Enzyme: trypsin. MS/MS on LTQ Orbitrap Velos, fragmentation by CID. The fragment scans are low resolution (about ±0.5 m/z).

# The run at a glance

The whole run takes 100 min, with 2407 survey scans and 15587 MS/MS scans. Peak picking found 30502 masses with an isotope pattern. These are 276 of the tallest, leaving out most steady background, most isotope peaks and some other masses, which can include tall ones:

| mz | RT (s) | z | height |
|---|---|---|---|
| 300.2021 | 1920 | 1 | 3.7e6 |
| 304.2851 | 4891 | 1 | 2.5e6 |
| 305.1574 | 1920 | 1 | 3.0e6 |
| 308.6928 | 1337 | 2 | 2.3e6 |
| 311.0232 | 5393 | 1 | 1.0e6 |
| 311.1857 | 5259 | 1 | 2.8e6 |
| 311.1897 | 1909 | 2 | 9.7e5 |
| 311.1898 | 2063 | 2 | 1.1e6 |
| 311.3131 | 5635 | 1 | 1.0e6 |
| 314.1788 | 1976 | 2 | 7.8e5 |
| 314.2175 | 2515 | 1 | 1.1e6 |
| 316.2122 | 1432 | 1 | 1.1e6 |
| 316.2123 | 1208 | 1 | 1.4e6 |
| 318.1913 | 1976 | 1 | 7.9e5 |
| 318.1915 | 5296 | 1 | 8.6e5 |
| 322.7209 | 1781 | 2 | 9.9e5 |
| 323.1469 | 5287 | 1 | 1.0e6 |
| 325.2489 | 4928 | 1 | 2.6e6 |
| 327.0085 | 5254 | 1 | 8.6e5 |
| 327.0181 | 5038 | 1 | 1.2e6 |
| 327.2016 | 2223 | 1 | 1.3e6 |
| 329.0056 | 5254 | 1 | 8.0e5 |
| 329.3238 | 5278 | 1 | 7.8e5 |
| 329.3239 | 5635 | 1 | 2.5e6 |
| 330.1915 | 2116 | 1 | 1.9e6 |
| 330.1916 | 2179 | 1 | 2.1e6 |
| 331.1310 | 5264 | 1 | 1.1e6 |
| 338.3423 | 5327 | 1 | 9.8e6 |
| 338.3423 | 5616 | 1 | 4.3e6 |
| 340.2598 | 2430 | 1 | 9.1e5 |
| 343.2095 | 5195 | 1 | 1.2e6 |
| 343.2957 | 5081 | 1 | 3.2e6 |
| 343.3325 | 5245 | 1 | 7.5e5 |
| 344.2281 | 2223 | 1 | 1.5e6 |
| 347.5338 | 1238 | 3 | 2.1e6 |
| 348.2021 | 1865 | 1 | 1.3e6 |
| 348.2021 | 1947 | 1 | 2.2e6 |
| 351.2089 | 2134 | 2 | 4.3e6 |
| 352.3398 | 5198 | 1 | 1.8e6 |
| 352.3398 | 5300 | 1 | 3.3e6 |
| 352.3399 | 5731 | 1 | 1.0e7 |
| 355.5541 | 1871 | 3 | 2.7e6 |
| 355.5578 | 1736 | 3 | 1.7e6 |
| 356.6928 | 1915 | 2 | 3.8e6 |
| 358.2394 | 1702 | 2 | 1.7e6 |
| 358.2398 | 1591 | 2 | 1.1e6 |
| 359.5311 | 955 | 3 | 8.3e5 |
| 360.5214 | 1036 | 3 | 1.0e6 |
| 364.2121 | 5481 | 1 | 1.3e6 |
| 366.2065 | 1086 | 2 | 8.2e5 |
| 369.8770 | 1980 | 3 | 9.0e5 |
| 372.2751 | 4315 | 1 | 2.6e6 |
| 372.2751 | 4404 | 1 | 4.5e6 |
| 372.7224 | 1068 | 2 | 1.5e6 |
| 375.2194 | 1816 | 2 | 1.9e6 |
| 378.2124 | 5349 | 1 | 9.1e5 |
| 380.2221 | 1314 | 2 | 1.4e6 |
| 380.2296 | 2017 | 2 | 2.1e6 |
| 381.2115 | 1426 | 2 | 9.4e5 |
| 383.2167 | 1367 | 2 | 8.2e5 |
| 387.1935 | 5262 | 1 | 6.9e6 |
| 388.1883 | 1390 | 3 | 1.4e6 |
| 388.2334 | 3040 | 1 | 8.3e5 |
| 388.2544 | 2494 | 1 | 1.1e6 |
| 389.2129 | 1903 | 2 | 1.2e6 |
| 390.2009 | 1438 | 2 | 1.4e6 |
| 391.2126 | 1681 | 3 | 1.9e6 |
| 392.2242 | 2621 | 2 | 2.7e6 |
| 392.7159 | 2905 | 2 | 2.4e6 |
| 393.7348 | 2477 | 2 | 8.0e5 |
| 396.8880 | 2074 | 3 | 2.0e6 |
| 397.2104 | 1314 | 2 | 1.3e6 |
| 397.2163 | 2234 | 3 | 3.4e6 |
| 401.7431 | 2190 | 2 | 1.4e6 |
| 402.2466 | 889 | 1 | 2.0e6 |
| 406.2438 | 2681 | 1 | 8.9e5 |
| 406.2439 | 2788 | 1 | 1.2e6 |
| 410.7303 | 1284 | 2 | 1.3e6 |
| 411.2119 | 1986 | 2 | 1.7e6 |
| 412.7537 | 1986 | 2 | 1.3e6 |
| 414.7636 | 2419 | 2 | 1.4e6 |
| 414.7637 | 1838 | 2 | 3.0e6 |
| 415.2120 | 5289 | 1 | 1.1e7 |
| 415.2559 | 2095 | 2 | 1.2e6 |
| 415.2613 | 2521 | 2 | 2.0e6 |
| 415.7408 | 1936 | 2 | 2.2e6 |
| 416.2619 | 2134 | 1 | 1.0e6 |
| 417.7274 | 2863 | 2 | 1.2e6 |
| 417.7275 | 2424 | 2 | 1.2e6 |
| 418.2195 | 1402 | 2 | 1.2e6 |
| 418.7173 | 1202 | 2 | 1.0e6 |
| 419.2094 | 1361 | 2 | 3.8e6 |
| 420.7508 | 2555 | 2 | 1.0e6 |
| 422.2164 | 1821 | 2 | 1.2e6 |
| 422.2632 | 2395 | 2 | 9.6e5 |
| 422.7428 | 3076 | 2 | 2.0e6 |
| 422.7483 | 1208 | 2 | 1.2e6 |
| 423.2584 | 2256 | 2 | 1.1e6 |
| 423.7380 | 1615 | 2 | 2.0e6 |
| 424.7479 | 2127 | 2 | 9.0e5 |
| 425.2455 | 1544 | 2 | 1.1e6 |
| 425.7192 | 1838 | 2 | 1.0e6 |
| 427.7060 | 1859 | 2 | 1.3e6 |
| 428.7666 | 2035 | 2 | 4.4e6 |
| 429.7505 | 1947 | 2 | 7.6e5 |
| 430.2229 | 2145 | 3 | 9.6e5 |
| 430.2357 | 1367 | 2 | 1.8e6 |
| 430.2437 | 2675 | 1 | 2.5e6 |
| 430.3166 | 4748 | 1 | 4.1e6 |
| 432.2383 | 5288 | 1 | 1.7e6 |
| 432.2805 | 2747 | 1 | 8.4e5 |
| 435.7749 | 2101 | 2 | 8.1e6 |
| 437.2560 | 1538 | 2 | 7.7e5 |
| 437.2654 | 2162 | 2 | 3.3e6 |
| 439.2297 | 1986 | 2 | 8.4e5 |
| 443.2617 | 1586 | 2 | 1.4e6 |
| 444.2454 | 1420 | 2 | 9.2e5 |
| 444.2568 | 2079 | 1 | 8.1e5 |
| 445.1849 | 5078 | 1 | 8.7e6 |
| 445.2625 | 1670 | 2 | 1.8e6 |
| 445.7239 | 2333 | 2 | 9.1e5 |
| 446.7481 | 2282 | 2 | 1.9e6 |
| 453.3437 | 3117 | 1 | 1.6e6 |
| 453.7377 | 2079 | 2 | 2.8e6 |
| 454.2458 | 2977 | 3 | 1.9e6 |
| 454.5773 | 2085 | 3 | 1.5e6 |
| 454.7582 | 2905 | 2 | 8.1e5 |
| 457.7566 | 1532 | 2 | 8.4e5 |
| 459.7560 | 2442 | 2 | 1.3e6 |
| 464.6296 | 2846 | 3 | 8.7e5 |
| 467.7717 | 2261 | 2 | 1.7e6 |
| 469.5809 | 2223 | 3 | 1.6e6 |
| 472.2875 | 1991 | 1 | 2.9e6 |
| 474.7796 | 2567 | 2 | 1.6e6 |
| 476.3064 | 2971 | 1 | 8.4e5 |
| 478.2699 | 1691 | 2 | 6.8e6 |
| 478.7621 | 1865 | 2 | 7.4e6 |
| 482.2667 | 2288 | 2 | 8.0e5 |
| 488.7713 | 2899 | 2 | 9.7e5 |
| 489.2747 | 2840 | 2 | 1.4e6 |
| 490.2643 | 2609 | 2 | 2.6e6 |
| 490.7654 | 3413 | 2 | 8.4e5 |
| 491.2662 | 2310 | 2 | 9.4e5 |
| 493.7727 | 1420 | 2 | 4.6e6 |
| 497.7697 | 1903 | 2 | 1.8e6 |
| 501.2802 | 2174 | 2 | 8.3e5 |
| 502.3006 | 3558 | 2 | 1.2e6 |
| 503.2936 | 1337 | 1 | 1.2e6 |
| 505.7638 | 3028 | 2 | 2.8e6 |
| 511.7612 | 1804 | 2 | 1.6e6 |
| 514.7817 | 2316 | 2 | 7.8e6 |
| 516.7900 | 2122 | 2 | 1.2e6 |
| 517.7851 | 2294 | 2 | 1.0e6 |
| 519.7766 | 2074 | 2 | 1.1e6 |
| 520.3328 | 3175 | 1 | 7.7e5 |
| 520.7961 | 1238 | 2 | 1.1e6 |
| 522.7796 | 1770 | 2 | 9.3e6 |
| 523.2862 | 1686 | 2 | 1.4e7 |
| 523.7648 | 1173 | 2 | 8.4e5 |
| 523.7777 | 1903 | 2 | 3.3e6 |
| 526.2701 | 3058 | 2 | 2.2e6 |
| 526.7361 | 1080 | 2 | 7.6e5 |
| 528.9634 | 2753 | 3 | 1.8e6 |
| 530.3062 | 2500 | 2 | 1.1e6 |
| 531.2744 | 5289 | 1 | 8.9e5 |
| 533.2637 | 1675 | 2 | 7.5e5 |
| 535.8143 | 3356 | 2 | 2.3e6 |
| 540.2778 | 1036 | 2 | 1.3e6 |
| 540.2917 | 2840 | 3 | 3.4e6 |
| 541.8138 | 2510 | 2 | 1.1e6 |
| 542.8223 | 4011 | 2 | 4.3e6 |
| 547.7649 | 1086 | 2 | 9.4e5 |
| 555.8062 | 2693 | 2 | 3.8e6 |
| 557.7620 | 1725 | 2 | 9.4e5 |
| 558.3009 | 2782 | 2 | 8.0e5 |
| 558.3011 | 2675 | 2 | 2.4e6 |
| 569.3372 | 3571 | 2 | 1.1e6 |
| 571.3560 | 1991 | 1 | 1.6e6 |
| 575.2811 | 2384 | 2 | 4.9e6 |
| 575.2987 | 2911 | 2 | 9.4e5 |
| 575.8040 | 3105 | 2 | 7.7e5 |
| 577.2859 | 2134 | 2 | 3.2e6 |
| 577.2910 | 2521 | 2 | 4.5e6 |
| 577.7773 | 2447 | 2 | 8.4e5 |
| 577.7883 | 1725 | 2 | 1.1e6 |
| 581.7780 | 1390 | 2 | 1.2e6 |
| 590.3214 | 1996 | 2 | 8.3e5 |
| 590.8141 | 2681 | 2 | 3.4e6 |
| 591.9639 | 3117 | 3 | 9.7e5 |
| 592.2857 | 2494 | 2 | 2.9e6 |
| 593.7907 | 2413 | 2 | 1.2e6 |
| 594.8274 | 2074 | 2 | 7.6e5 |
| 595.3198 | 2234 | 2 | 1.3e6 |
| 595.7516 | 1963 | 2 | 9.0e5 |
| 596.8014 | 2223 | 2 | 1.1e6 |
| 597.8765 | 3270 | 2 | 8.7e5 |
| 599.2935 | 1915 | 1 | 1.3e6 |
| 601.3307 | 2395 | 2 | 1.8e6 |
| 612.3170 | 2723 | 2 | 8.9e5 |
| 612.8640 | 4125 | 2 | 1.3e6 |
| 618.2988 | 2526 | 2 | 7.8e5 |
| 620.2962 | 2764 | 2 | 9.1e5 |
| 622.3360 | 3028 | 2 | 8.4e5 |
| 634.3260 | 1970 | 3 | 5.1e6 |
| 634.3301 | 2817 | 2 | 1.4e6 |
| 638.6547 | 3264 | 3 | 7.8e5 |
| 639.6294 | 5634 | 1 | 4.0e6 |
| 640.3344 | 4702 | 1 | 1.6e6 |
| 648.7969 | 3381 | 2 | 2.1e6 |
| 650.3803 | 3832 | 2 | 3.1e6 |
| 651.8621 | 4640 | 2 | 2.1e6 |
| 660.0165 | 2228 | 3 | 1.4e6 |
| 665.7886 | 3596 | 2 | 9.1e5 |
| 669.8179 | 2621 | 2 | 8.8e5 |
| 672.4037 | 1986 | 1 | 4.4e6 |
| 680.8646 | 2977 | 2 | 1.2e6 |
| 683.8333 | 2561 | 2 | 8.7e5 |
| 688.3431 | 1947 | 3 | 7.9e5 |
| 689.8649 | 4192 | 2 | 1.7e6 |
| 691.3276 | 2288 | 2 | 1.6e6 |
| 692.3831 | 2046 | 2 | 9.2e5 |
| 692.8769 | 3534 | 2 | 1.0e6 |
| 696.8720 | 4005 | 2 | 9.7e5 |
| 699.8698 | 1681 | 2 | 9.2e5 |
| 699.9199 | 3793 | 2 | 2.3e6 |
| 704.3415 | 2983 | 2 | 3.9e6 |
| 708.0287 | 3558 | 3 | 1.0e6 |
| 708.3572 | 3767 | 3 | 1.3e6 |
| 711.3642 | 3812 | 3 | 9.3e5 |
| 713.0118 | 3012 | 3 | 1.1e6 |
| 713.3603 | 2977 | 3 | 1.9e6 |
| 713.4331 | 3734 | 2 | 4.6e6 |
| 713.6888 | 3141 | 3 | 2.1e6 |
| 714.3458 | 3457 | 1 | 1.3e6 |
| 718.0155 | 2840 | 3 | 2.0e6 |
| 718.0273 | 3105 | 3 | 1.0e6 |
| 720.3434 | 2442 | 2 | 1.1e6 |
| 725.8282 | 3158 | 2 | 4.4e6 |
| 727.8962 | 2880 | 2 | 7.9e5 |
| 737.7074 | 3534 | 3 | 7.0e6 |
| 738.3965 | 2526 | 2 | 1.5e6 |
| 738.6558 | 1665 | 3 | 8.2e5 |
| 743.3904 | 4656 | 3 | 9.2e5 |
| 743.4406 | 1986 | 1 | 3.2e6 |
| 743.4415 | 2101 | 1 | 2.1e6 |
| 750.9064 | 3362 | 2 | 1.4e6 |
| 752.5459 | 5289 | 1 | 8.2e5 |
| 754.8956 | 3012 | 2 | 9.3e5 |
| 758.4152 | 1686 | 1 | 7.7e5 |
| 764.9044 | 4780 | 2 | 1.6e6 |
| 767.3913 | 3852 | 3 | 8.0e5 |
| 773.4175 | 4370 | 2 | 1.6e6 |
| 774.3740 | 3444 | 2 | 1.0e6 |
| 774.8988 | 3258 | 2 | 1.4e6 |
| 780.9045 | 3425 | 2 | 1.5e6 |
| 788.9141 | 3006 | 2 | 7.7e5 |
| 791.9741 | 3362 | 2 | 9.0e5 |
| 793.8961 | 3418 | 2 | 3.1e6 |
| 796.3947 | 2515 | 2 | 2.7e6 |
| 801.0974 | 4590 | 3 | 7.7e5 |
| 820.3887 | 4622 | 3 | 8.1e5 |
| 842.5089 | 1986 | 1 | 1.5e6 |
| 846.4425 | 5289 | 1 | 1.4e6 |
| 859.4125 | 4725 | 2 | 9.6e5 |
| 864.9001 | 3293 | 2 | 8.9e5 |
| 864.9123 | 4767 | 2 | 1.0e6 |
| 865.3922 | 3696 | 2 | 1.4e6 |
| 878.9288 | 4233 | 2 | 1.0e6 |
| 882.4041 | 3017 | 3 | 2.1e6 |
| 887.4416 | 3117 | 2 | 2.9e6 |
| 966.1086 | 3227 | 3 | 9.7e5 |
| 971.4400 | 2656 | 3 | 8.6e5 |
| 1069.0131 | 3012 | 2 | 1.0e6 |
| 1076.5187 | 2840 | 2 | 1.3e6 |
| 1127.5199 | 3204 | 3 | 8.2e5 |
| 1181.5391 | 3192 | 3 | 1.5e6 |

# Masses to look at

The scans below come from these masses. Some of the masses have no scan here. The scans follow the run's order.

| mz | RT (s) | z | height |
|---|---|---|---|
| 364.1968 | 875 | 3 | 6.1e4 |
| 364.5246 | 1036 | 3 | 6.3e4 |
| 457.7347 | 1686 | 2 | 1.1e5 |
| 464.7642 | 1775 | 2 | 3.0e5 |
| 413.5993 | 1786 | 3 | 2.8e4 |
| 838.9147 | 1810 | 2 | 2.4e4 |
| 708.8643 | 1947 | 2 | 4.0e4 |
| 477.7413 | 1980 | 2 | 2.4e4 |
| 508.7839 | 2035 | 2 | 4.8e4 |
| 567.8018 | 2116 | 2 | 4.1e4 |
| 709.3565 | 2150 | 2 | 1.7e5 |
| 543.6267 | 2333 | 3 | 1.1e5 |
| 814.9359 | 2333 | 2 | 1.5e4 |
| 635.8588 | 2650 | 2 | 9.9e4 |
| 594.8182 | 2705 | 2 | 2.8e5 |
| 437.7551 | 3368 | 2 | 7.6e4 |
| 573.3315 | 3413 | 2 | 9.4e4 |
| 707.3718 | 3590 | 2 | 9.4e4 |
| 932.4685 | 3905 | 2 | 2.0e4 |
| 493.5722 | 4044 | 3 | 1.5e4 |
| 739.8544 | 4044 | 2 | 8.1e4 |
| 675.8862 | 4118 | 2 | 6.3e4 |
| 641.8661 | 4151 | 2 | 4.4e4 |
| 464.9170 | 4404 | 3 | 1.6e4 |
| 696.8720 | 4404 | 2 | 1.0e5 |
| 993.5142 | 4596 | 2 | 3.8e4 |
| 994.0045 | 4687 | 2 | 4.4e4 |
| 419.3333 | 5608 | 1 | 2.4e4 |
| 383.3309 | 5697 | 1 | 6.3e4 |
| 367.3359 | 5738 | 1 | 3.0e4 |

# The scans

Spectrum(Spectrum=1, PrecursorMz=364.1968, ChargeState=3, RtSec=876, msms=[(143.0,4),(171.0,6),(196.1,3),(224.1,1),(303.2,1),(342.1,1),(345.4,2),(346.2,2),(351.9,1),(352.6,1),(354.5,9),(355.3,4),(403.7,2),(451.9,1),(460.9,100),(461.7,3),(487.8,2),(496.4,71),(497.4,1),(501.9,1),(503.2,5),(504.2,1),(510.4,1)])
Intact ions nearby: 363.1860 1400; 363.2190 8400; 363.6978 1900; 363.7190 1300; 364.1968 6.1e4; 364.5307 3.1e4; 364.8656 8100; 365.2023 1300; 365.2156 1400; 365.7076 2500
Fragment annotation: 460.9 is y8²⁺, 496.4 is y4 or y9²⁺, 171.0 is b2
Hits:
1. VANRPGGYTR - 0.85

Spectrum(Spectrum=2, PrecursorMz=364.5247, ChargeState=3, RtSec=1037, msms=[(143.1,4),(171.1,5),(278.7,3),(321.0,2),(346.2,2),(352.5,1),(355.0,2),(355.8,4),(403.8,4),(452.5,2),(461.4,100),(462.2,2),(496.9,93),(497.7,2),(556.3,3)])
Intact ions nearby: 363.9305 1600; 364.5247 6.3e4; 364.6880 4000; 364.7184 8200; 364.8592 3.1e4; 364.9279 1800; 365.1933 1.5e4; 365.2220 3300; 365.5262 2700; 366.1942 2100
Fragment annotation: 461.4 is y8²⁺, 496.9 is y9²⁺, 171.1 is b2, 403.8 is y7²⁺, 143.1 is a2
Hits:
1. VAN(+0.98)RPGGYTR - 0.40

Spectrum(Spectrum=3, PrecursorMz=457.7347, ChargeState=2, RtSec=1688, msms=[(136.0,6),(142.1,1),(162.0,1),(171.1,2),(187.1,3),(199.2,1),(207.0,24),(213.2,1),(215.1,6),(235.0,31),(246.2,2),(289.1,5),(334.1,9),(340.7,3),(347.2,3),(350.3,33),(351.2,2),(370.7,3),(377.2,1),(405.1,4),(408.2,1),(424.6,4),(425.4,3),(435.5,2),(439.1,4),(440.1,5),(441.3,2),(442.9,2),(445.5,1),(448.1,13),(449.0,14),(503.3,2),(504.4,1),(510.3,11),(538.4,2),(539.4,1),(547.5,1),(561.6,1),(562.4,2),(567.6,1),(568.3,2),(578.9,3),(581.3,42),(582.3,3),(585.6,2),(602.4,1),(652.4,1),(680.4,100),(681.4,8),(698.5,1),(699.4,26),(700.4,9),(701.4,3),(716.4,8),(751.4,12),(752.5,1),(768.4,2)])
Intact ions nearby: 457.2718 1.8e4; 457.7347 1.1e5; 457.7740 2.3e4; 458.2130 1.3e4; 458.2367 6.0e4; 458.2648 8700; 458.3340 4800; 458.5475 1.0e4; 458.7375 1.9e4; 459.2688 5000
Fragment annotation: 680.4 is y6, 581.3 is y5, 235.0 is b2, 207.0 is a2, 449.0 is precursor-H2O²⁺, 751.4 is y7, 510.3 is y4, 334.1 is b3, 681.4 is y6 iso1, 405.1 is b4, 347.2 is y3, 340.7 is y6²⁺, 582.3 is y5 iso1, 752.5 is y7 iso1
Hits:
1. YAVAYAEK - 0.99

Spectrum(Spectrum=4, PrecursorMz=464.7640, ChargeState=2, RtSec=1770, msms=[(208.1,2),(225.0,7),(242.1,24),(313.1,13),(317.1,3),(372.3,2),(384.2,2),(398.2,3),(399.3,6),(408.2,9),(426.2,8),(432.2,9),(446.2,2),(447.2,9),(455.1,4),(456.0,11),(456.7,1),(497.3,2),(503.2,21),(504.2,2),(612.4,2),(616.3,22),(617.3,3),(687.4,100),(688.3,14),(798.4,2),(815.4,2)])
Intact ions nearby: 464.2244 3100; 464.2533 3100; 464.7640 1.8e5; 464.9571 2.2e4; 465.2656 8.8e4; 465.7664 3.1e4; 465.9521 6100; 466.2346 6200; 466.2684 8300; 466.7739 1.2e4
Fragment annotation: no assignments
Hits: unidentified

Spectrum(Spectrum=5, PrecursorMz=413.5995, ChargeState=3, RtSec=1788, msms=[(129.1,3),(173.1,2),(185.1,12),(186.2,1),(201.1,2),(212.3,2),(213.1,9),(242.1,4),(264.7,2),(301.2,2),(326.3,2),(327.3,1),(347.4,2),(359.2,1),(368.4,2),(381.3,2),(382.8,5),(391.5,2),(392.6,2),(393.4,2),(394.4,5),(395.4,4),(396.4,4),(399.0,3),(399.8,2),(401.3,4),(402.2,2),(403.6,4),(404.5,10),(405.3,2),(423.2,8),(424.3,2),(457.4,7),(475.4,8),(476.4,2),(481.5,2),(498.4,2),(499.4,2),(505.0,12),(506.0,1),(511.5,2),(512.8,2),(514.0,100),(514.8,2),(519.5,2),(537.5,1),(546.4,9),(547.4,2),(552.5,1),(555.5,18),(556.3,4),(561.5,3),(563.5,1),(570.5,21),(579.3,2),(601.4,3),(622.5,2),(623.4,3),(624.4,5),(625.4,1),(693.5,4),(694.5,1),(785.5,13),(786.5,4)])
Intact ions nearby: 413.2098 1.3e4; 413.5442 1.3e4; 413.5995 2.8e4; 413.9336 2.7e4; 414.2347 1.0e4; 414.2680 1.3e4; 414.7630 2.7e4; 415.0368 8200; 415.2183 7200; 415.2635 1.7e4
Fragment annotation: 514.0 is y11²⁺, 570.5 is y12²⁺, 785.5 is y9, 505.0 is y11-H2O²⁺, 185.1 is a2, 546.4 is y6, 213.1 is b2, 475.4 is y5, 382.8 is b8²⁺, 401.3 is y4-NH3, 786.5 is y9 iso1, 693.5 is b7, 264.7 is y6-H2O²⁺, 547.4 is y6 iso1, 393.4 is y9²⁺, 402.2 is y4-NH3 iso1, 476.4 is y5 iso1, 694.5 is b7 iso1
Hits:
1. VLIKPAAAGTGLK - 0.50
2. VLLKPAAAGTGLK - 0.50
The sequence fits with Ile and with Leu.

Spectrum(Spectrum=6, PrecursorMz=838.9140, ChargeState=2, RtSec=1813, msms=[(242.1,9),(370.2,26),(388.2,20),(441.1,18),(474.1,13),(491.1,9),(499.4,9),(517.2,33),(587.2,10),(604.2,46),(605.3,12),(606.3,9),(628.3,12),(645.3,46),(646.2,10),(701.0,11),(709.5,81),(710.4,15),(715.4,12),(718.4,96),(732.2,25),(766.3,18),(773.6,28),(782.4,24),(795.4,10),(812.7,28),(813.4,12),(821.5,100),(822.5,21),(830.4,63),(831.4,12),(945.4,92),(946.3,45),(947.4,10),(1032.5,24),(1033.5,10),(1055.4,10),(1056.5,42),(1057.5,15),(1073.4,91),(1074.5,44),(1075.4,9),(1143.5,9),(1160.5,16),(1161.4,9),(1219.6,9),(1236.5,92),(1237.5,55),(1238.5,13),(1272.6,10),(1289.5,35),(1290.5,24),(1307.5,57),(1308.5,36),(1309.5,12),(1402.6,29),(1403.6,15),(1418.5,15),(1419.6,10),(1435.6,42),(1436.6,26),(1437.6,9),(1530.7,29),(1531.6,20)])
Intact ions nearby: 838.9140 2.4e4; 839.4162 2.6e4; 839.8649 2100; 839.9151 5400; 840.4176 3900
Fragment annotation: 718.4 is y12²⁺, 1236.5 is y10, 945.4 is y8, 1073.4 is y9, 830.4 is y7, 1307.5 is y11, 1237.5 is y10 iso1, 645.3 is y5, 604.2 is b5, 946.3 is y8 iso1, 1074.5 is y9 iso1, 1056.5 is y9-NH3, 1435.6 is y12, 1308.5 is y11 iso1, 1289.5 is b11, 517.2 is y4, 1530.7 is b13, 1402.6 is b12, 370.2 is b3 or y3-H2O, 1436.6 is y12 iso1, 732.2 is b6, 782.4 is y13²⁺, 1032.5 is b9, 388.2 is y3, 1531.6 is b13 iso1, 441.1 is b4, 1160.5 is b10, 1057.5 is y9-NH3 iso1, 1403.6 is b12 iso1, 831.4 is y7 iso1, 715.4 is b6-NH3, 605.3 is b5 iso1, 628.3 is y5-NH3, 1055.4 is y9-H2O, 646.2 is y5 iso1, 1272.6 is b11-NH3, 1033.5 is b9 iso1, 587.2 is b5-NH3, 1161.4 is b10 iso1, 1143.5 is b10-NH3, 242.1 is b2
Hits:
1. IQQAYQDGQQELQK - 0.99

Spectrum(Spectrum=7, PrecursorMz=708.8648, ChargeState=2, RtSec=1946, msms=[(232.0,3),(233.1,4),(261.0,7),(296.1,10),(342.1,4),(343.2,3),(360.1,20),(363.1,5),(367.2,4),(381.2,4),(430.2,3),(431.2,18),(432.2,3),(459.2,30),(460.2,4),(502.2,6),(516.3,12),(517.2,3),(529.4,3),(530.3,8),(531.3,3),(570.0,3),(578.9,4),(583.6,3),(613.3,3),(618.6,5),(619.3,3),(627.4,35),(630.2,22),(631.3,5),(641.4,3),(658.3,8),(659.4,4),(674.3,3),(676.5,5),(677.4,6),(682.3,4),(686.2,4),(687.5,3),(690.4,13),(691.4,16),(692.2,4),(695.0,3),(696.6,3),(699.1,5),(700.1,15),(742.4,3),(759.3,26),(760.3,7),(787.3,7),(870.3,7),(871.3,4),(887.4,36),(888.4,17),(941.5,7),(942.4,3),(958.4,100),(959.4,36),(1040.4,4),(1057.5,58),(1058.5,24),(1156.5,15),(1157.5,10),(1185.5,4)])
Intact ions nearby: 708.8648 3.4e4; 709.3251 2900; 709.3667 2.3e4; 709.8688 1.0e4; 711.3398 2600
Fragment annotation: 958.4 is y9, 1057.5 is y10, 887.4 is y8, 959.4 is y9 iso1, 627.4 is y12²⁺, 459.2 is y4 or b4, 759.3 is y7, 1058.5 is y10 iso1, 630.2 is y6, 360.1 is y3 or b3, 431.2 is a4, 888.4 is y8 iso1, 1156.5 is y11, 700.1 is precursor-H2O²⁺, 516.3 is y5, 1157.5 is y11 iso1, 658.3 is b6, 530.3 is b5, 870.3 is y8-NH3, 760.3 is y7 iso1, 261.0 is b2, 787.3 is b7, 502.2 is a5, 631.3 is y6 iso1, 1185.5 is b11, 659.4 is b6 iso1, 578.9 is y11²⁺, 233.1 is a2, 871.3 is y8-NH3 iso1, 232.0 is y2, 531.3 is b5 iso1, 517.2 is y5 iso1, 613.3 is y6-NH3
Hits:
1. YPVVAQENGVQGR - 0.99

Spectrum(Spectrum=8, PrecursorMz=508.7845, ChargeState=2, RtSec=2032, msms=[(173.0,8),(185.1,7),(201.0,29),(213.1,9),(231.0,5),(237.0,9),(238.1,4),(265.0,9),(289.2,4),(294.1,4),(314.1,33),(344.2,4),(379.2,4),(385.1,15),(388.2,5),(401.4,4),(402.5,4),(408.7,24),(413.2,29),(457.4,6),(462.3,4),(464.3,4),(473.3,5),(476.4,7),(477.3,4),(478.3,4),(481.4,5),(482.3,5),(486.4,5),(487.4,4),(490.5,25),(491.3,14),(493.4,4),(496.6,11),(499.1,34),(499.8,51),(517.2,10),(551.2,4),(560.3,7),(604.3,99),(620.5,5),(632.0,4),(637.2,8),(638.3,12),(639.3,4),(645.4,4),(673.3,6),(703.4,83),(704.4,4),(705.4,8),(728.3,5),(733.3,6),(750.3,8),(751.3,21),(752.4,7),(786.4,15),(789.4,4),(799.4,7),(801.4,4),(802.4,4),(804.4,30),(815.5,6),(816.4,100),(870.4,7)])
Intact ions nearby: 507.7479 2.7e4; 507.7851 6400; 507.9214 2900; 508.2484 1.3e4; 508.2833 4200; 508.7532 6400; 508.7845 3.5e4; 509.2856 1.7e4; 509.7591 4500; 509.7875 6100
Fragment annotation: 816.4 is y8, 604.3 is y6, 703.4 is y7, 499.8 is precursor-H2O²⁺, 314.1 is b3, 201.0 is b2, 413.2 is b4, 408.7 is y8²⁺, 385.1 is a4, 517.2 is y5, 173.0 is a2, 870.4 is b9, 482.3 is b5-H2O, 728.3 is b7, 388.2 is y4, 289.2 is y3, 704.4 is y7 iso1
Hits:
1. AELVSEVAAK - 0.99

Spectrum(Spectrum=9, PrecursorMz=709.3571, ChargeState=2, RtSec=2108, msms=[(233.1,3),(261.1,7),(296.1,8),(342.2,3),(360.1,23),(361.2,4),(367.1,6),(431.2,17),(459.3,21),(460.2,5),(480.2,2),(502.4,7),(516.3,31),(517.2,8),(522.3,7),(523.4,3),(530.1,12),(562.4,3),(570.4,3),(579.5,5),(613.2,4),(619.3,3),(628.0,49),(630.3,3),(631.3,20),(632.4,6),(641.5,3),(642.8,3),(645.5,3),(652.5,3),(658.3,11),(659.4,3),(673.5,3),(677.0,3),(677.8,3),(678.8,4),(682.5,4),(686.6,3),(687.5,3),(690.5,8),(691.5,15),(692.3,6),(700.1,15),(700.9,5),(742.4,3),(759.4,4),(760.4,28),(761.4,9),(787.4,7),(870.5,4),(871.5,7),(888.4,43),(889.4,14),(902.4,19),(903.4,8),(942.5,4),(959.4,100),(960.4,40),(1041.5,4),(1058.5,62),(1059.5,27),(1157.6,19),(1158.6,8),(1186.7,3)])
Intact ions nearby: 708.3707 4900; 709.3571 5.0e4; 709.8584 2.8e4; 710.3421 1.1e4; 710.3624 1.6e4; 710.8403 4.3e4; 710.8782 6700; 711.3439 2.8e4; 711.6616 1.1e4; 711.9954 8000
Fragment annotation: 959.4 is y9, 1058.5 is y10, 628.0 is y12²⁺, 888.4 is y8, 960.4 is y9 iso1, 760.4 is y7, 1059.5 is y10 iso1, 360.1 is b3, 459.3 is b4, 631.3 is y6, 1157.6 is y11, 431.2 is a4, 700.1 is precursor-H2O²⁺, 889.4 is y8 iso1, 530.1 is b5 or y10²⁺, 658.3 is b6, 761.4 is y7 iso1, 517.2 is y5, 787.4 is b7, 261.1 is b2, 632.4 is y6 iso1, 460.2 is y4, 1041.5 is y10-NH3, 361.2 is y3, 233.1 is a2, 742.4 is y7-H2O, 630.3 is a6, 659.4 is b6 iso1, 1186.7 is b11, 342.2 is b3-H2O, 480.2 is y9²⁺
Hits:
1. YPVVAQENGVQ(+0.98)GR - 0.45
2. YPVVAQEN(+0.98)GVQGR - 0.40
The site of the modification is ambiguous.

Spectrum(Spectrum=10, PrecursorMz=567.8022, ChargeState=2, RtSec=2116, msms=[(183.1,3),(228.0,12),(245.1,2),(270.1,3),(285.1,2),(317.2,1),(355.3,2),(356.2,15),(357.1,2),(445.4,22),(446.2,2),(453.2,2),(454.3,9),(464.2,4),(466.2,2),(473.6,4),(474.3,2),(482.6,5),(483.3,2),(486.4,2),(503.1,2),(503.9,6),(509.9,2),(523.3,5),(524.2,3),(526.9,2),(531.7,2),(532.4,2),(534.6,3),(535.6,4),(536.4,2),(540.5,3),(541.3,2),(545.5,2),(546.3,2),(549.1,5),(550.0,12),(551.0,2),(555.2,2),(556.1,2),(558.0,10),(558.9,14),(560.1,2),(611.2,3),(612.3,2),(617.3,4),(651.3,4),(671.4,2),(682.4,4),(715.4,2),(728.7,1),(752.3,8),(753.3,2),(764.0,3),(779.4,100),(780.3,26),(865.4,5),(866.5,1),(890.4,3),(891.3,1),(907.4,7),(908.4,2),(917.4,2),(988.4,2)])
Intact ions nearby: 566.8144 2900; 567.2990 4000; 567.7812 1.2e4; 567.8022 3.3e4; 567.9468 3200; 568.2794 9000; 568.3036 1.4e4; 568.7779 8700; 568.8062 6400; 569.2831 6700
Fragment annotation: 779.4 is y7, 780.3 is y7 iso1, 356.2 is b4, 558.9 is precursor-H2O²⁺, 228.0 is b3, 454.3 is y8²⁺, 907.4 is y8, 503.9 is y9²⁺, 464.2 is y4, 682.4 is y6, 524.2 is b6, 890.4 is y8-NH3, 611.2 is y5, 908.4 is y8 iso1, 671.4 is b7, 917.4 is b9, 453.2 is b5, 357.1 is b4 iso1, 891.3 is y8-NH3 iso1, 317.2 is y3
Hits:
1. AGVQPAFM(+15.99)VAK - 0.99

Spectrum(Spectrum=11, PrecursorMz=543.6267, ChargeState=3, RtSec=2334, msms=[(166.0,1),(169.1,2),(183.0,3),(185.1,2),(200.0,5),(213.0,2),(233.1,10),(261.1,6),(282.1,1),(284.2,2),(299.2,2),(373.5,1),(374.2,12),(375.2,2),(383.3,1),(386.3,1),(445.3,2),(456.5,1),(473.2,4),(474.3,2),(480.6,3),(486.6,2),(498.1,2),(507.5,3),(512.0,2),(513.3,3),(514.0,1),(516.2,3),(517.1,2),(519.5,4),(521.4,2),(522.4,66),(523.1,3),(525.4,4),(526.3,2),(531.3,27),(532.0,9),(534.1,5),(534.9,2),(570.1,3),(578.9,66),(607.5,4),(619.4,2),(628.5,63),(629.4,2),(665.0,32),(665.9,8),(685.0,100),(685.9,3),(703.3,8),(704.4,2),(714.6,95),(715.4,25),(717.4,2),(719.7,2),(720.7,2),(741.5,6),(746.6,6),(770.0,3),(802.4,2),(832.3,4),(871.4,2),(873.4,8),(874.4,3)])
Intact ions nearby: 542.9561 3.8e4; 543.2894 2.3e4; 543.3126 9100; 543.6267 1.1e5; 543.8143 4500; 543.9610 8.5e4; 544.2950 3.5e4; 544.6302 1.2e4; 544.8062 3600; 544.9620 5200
Fragment annotation: 685.0 is y12²⁺, 578.9 is y10²⁺, 628.5 is y11²⁺, 531.3 is y4, 374.2 is b3, 233.1 is a2, 261.1 is b2, 741.5 is y13²⁺, 473.2 is b4, 832.3 is y7, 513.3 is y4-H2O, 717.4 is y6, 375.2 is b3 iso1, 474.3 is b4 iso1
Hits:
1. M(+15.99)IIVPVKDGENIER - 0.99

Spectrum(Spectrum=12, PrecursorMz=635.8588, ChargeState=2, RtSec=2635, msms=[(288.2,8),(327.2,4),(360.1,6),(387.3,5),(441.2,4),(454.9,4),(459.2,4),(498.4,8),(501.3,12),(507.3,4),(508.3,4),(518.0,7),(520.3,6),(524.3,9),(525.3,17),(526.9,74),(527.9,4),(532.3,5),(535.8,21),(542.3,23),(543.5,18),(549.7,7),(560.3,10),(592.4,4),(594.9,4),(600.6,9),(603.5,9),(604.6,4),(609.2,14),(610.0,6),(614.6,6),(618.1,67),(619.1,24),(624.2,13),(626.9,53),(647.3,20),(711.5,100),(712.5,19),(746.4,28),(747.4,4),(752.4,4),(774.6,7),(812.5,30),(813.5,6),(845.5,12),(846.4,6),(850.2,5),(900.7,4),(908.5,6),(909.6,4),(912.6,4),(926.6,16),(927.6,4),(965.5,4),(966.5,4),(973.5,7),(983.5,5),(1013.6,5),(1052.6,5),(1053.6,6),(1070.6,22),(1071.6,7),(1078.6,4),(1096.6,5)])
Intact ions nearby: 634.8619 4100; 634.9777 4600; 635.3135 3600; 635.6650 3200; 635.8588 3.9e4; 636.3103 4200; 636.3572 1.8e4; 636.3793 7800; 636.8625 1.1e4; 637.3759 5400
Fragment annotation: 711.5 is y6, 526.9 is y10-H2O²⁺, 626.9 is precursor-H2O²⁺, 812.5 is y7, 542.3 is b6-H2O, 1070.6 is y10, 535.8 is y10²⁺, 712.5 is y6 iso1, 926.6 is y8, 501.3 is y4, 560.3 is b6, 288.2 is y2, 1071.6 is y10 iso1, 908.5 is y8-H2O, 614.6 is y5, 1053.6 is y10-NH3, 813.5 is y7 iso1, 1096.6 is b11, 983.5 is b10, 1052.6 is y10-H2O, 387.3 is y3, 1013.6 is y9, 532.3 is a6, 592.4 is y11²⁺, 507.3 is y9²⁺, 459.2 is b5, 441.2 is b5-H2O, 752.4 is b8-H2O, 927.6 is y8 iso1, 1078.6 is b11-H2O, 965.5 is b10-H2O, 327.2 is b4-H2O
Hits:
1. SLGSNTPINVIR - 0.99

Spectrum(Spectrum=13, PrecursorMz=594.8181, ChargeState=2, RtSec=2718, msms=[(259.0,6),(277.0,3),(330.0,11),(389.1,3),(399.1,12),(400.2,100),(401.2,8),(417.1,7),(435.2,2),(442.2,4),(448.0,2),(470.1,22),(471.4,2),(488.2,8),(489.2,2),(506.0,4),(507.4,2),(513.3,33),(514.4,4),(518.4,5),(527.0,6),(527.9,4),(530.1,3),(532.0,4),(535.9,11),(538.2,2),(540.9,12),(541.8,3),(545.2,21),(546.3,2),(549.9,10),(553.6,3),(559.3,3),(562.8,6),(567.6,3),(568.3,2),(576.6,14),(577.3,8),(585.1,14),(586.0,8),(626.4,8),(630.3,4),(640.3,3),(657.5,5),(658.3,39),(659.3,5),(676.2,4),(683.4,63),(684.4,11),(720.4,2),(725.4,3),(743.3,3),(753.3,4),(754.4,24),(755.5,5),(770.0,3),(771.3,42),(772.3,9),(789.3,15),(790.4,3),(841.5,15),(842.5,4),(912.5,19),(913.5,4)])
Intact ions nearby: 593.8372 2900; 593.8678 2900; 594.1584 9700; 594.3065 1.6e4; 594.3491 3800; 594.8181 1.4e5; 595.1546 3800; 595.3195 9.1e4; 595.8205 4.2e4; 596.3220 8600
Fragment annotation: 400.2 is y4, 683.4 is y7, 771.3 is b8-H2O, 658.3 is b7-H2O, 513.3 is y5, 754.4 is y8, 545.2 is b6-H2O, 912.5 is y10, 841.5 is y9, 789.3 is b8, 330.0 is b3-H2O, 684.4 is y7 iso1, 772.3 is b8-H2O iso1, 488.2 is b5-H2O, 626.4 is y6, 401.2 is y4 iso1, 417.1 is b4-H2O, 259.0 is b2-H2O, 755.5 is y8 iso1, 659.3 is b7-H2O iso1, 514.4 is y5 iso1, 842.5 is y9 iso1, 676.2 is b7, 913.5 is y10 iso1, 277.0 is b2, 790.4 is b8 iso1, 435.2 is b4, 546.3 is b6-H2O iso1, 489.2 is b5-H2O iso1
Hits:
1. EM(+15.99)ASAGLIPGVK - 0.99

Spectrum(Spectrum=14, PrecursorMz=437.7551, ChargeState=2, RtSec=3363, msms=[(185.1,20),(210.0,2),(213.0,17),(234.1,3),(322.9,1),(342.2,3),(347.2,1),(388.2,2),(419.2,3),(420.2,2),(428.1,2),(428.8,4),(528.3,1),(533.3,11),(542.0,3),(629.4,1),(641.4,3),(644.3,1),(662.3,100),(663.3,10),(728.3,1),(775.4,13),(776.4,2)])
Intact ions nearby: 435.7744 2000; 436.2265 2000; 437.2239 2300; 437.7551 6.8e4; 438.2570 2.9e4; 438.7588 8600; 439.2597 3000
Fragment annotation: 662.3 is y5, 185.1 is a2, 213.0 is b2, 775.4 is y6, 533.3 is y4, 663.3 is y5 iso1, 428.8 is precursor-H2O²⁺, 342.2 is b3, 234.1 is y2, 641.4 is b5, 776.4 is y6 iso1, 644.3 is y5-H2O, 347.2 is y3, 528.3 is b4
Hits:
1. VLEWLSK - 0.99

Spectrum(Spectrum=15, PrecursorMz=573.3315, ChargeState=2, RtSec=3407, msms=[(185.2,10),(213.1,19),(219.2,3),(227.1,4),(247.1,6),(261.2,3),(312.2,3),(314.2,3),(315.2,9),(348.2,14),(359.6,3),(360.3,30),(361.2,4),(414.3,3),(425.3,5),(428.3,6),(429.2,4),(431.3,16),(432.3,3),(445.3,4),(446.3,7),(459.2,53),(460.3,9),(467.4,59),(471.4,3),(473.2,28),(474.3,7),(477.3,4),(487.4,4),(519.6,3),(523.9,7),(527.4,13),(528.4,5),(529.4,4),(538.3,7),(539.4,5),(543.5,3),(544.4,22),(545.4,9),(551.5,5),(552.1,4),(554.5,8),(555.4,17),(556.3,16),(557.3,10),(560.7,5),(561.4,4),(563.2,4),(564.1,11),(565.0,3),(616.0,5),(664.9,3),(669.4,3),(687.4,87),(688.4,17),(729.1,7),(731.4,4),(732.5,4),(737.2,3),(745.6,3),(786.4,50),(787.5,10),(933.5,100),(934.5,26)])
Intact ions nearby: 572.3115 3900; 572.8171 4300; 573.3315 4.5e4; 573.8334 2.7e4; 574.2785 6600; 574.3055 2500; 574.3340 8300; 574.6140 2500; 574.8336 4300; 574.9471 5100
Fragment annotation: 933.5 is y8, 687.4 is y6, 467.4 is y8²⁺, 459.2 is b4, 786.4 is y7, 360.3 is b3, 934.5 is y8 iso1, 544.4 is a5, 213.1 is b2, 688.4 is y6 iso1, 431.3 is a4, 348.2 is y3, 564.1 is precursor-H2O²⁺, 787.5 is y7 iso1, 185.2 is a2, 460.3 is b4 iso1, 477.3 is y4, 361.2 is b3 iso1, 261.2 is y2
Hits:
1. VLFVLPESNK - 0.99

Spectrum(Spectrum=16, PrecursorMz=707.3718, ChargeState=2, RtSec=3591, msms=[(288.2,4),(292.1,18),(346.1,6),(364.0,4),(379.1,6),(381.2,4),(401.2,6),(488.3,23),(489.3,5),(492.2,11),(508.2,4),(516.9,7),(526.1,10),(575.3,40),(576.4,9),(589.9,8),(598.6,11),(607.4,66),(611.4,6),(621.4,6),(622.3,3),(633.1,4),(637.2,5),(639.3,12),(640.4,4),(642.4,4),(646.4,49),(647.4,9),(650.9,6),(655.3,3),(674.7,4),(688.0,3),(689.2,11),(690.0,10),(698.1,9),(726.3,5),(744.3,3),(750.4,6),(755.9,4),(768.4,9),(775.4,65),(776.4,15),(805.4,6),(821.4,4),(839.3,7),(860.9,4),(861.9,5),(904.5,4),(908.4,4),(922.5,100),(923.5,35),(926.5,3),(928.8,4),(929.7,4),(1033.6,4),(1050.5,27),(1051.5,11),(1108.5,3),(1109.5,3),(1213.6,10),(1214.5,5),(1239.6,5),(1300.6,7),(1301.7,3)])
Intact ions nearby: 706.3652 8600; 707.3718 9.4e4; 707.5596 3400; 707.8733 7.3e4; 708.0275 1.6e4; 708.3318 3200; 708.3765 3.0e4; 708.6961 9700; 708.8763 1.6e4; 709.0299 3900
Fragment annotation: 922.5 is y8, 607.4 is y10²⁺, 775.4 is y7, 646.4 is y6, 575.3 is y5, 923.5 is y8 iso1, 1050.5 is y9, 488.3 is y4, 776.4 is y7 iso1, 639.3 is b5, 492.2 is b4, 1051.5 is y9 iso1, 1213.6 is y10, 526.1 is y9²⁺, 698.1 is precursor-H2O²⁺, 768.4 is b6, 647.4 is y6 iso1, 576.4 is y5 iso1, 1300.6 is y11, 839.3 is b7, 650.9 is y11²⁺, 621.4 is b5-H2O, 346.1 is b3-H2O, 750.4 is b6-H2O, 401.2 is y3, 611.4 is a5, 489.3 is y4 iso1, 1239.6 is b11, 1214.5 is y10 iso1, 908.4 is b8-H2O, 288.2 is y2, 1033.6 is y9-NH3, 821.4 is b7-H2O, 640.4 is b5 iso1, 904.5 is y8-H2O, 1108.5 is b10-H2O, 1301.7 is y11 iso1, 926.5 is b8
Hits:
1. ISYQFEASSLLR - 0.99

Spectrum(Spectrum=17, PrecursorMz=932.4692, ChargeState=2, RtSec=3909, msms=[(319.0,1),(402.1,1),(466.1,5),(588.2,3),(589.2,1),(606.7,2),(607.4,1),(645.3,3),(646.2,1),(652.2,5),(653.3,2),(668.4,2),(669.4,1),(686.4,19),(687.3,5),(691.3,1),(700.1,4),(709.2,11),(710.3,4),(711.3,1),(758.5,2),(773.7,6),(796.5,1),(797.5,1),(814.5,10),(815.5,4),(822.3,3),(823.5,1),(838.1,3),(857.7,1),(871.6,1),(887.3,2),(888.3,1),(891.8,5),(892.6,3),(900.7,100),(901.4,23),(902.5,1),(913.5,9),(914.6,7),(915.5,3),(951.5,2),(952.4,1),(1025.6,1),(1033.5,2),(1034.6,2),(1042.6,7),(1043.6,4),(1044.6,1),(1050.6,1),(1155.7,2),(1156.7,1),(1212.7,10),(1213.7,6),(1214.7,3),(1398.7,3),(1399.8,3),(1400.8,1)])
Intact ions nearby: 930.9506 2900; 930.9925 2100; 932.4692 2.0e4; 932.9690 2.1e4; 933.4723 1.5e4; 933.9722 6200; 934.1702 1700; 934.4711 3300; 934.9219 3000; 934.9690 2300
Fragment annotation: 686.4 is y6, 709.2 is b5, 1212.7 is y11, 814.5 is y7, 913.5 is y8, 1042.6 is y9, 1213.7 is y11 iso1, 652.2 is b4, 687.3 is y6 iso1, 466.1 is b3, 815.5 is y7 iso1, 710.3 is b5 iso1, 1043.6 is y9 iso1, 1398.7 is y12, 822.3 is b6, 838.1 is y14²⁺, 1399.8 is y12 iso1, 951.5 is b7, 606.7 is y11²⁺, 653.3 is b4 iso1, 668.4 is y6-H2O, 952.4 is b7 iso1, 823.5 is b6 iso1
Hits:
1. (+42.01)-M(+15.99)EFWGLEVKPNQSIK - 0.99

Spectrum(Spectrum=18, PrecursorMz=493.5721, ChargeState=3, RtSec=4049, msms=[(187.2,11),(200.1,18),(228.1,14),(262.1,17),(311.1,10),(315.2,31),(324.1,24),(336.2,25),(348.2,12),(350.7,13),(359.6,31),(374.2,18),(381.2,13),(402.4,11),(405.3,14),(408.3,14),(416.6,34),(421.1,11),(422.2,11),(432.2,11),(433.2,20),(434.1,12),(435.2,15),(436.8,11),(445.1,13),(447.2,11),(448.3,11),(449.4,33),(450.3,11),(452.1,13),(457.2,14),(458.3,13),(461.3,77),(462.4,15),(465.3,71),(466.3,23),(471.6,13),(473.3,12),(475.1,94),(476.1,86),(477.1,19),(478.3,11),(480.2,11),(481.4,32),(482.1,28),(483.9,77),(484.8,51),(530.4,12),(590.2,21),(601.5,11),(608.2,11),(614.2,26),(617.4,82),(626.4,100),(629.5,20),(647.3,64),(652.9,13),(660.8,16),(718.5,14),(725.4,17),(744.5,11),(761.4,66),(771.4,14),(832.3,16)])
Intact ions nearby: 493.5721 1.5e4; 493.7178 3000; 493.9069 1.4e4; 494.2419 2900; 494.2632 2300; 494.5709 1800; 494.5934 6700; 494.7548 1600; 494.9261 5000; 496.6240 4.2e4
Fragment annotation: 626.4 is y11²⁺, 617.4 is b11²⁺, 461.3 is y4, 761.4 is b6, 647.3 is y6, 416.6 is b7²⁺, 359.6 is y7²⁺, 614.2 is b5, 324.1 is y6²⁺, 590.2 is y5, 433.2 is y8²⁺, 200.1 is a2, 374.2 is y3, 832.3 is b7, 462.4 is y4 iso1, 228.1 is b2 or y2-H2O, 718.5 is y7, 381.2 is b6²⁺, 652.9 is b12²⁺, 445.1 is b8²⁺
Hits:
1. NLWEAFAGESQAR - 0.99

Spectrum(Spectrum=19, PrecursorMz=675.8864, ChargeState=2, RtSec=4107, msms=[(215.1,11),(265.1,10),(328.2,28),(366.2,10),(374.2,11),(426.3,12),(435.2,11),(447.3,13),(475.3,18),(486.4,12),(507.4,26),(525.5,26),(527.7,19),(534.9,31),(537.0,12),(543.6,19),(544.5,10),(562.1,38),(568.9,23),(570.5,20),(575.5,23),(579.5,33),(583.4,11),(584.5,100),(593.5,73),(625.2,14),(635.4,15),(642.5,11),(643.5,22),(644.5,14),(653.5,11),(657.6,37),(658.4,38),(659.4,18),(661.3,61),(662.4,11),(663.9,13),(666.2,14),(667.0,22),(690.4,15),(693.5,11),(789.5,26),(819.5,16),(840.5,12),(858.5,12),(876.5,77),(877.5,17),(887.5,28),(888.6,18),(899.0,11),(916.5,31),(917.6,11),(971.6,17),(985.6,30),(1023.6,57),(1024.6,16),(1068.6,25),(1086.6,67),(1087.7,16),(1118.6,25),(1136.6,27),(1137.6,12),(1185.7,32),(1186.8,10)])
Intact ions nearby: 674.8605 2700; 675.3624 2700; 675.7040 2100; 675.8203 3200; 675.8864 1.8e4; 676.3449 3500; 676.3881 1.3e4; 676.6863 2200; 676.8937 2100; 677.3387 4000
Fragment annotation: no assignments
Hits: unassigned

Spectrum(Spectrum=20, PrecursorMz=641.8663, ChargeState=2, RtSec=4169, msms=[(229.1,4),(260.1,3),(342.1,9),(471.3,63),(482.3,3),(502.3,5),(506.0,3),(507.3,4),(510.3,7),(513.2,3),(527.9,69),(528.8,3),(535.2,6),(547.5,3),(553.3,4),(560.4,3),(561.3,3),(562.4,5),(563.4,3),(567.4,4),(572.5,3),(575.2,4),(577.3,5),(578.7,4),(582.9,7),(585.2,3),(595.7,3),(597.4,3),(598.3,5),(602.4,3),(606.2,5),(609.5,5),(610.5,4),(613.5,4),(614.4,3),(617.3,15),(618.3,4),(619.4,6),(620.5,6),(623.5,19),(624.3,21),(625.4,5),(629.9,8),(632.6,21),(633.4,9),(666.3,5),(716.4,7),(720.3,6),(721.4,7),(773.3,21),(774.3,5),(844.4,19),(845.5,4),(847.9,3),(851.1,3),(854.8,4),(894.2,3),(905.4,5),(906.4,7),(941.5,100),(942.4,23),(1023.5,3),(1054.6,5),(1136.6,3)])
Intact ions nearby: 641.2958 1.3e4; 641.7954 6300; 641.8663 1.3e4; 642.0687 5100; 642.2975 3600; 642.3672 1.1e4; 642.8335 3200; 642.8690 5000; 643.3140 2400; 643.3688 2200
Fragment annotation: no assignments
Hits: unassigned

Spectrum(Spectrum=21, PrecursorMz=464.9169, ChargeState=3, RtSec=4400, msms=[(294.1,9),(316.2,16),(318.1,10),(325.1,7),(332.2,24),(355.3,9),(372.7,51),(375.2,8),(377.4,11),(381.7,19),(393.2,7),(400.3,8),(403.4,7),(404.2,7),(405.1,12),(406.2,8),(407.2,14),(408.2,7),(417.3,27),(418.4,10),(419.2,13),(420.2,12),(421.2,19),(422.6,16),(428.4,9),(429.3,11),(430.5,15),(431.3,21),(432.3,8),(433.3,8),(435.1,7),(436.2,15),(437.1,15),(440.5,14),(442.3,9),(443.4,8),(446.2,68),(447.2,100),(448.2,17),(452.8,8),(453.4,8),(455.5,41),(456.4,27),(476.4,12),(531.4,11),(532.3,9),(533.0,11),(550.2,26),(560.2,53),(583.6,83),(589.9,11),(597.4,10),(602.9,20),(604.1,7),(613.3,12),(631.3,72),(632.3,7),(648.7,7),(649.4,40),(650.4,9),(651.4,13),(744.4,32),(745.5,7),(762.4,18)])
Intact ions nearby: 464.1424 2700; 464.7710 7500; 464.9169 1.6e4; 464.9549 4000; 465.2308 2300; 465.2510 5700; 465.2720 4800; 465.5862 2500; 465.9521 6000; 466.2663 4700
Fragment annotation: 631.3 is y7, 560.2 is y6, 372.7 is y8²⁺, 649.4 is b6, 744.4 is y8, 417.3 is b8²⁺, 550.2 is b5, 332.2 is y4, 431.3 is y5, 602.9 is y12²⁺, 381.7 is b7²⁺, 762.4 is b7, 316.2 is y7²⁺, 531.4 is b10²⁺, 318.1 is b3-H2O, 650.4 is b6 iso1, 632.3 is y7 iso1, 745.5 is y8 iso1
Hits:
1. STFDVVLAEVGGAK - 0.99

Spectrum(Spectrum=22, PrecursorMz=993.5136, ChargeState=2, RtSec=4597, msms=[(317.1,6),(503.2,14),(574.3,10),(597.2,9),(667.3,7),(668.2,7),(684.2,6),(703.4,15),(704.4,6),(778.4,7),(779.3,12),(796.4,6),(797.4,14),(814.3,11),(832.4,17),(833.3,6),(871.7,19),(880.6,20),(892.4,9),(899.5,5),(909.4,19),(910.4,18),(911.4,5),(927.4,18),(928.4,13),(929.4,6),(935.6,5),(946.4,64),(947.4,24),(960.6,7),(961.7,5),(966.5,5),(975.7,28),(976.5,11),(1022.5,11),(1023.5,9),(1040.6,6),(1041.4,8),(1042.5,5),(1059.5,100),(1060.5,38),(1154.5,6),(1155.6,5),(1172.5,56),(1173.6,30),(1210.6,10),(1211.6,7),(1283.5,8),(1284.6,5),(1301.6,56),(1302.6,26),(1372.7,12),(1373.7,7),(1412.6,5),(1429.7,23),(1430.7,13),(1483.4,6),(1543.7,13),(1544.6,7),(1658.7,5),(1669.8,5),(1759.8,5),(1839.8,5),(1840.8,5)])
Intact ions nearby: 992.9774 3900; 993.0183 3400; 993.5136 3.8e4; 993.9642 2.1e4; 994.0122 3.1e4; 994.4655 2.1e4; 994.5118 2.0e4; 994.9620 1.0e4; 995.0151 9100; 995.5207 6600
Fragment annotation: 1059.5 is y9, 946.4 is y8, 1172.5 is y10, 1301.6 is y11, 1060.5 is y9 iso1, 1173.6 is y10 iso1, 1302.6 is y11 iso1, 947.4 is y8 iso1, 1429.7 is y13, 880.6 is y16²⁺, 909.4 is b9-H2O, 927.4 is b9, 832.4 is y7, 703.4 is y6, 797.4 is b8-NH3, 503.2 is y4, 1430.7 is y13 iso1, 1543.7 is y14, 1372.7 is y12, 814.3 is b8, 1022.5 is b10-H2O, 574.3 is y5, 597.2 is b6-NH3, 1041.4 is y9-H2O, 1283.5 is b12, 668.2 is b7-NH3, 667.3 is b7-H2O, 1544.6 is y14 iso1, 1373.7 is y12 iso1, 833.3 is y7 iso1, 796.4 is b8-H2O, 704.4 is y6 iso1, 1040.6 is b10, 1154.5 is b11, 317.1 is y3, 1658.7 is y15, 1839.8 is b17, 1669.8 is b15, 1759.8 is y16, 899.5 is a9, 1840.8 is b17 iso1
Hits:
1. LLTDNGAEILNEEAWGLK - 0.99

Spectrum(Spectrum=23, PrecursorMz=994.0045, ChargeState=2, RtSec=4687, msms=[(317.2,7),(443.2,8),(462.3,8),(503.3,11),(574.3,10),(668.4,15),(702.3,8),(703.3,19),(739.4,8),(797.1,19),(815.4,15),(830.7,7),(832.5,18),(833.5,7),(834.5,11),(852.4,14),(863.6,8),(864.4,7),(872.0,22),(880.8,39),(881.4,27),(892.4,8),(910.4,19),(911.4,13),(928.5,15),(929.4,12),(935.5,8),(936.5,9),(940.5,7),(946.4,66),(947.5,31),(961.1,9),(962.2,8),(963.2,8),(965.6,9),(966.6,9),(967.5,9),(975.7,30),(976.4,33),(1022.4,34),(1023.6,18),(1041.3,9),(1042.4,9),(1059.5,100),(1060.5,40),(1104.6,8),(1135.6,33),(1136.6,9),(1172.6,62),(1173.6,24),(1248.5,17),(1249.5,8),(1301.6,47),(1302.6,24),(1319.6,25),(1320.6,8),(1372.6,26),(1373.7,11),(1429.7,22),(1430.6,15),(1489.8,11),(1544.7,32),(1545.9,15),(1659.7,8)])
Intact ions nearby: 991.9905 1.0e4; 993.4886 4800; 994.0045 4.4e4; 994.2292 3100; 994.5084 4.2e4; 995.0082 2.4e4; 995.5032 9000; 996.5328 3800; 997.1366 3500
Relative to scan 22, the neutral mass is about 0.98 Da heavier. Recurring here: scan 22's y7, y8, y9, y10, y11, y12, y13 and y16²⁺.
Fragment annotation: 1059.5 is y9, 946.4 is y8, 1172.6 is y10, 1301.6 is y11, 1060.5 is y9 iso1, 880.8 is y16²⁺, 1544.7 is y14, 947.5 is y8 iso1, 1372.6 is y12, 1302.6 is y11 iso1, 1173.6 is y10 iso1, 1429.7 is y13, 872.0 is y16-H2O²⁺, 910.4 is b9-H2O, 703.3 is y6, 832.5 is y7, 815.4 is b8, 1430.6 is y13 iso1, 1545.9 is y14 iso1, 928.5 is b9, 668.4 is b7-H2O, 1373.7 is y12 iso1, 503.3 is y4, 574.3 is y5, 443.2 is b4, 1659.7 is y15, 830.7 is y15²⁺, 833.5 is y7 iso1, 317.2 is y3
Hits:
1. LLTDN(+0.98)GAEILNEEAWGLK - 0.95

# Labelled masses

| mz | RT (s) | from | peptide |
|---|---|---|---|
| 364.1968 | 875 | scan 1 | VANRPGGYTR |
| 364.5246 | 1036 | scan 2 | VAN(+0.98)RPGGYTR (only a guess) |
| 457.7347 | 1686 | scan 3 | YAVAYAEK |
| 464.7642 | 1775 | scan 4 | unlabelled |
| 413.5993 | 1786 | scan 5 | VLIKPAAAGTGLK (I or L uncertain) |
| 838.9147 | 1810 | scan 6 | IQQAYQDGQQELQK |
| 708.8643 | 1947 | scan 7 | YPVVAQENGVQGR |
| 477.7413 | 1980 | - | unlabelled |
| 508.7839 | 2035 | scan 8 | AELVSEVAAK |
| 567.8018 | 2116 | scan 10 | AGVQPAFM(+15.99)VAK |
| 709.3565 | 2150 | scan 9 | YPVVAQENGVQ(+0.98)GR (site uncertain) |
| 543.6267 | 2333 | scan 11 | M(+15.99)IIVPVKDGENIER |
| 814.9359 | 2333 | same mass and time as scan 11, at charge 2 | M(+15.99)IIVPVKDGENIER |
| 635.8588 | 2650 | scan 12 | SLGSNTPINVIR |
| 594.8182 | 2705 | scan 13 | EM(+15.99)ASAGLIPGVK |
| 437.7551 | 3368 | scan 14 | VLEWLSK |
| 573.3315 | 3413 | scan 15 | VLFVLPESNK |
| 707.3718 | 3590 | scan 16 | ISYQFEASSLLR |
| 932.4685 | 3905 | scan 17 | (+42.01)-M(+15.99)EFWGLEVKPNQSIK |
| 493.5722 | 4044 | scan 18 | NLWEAFAGESQAR |
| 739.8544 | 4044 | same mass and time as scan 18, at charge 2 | NLWEAFAGESQAR |
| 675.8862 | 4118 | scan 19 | unlabelled |
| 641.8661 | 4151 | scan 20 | unlabelled |
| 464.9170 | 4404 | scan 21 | STFDVVLAEVGGAK |
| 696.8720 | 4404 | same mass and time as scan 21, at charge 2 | STFDVVLAEVGGAK |
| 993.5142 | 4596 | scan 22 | LLTDNGAEILNEEAWGLK |
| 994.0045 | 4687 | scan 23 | LLTDN(+0.98)GAEILNEEAWGLK |
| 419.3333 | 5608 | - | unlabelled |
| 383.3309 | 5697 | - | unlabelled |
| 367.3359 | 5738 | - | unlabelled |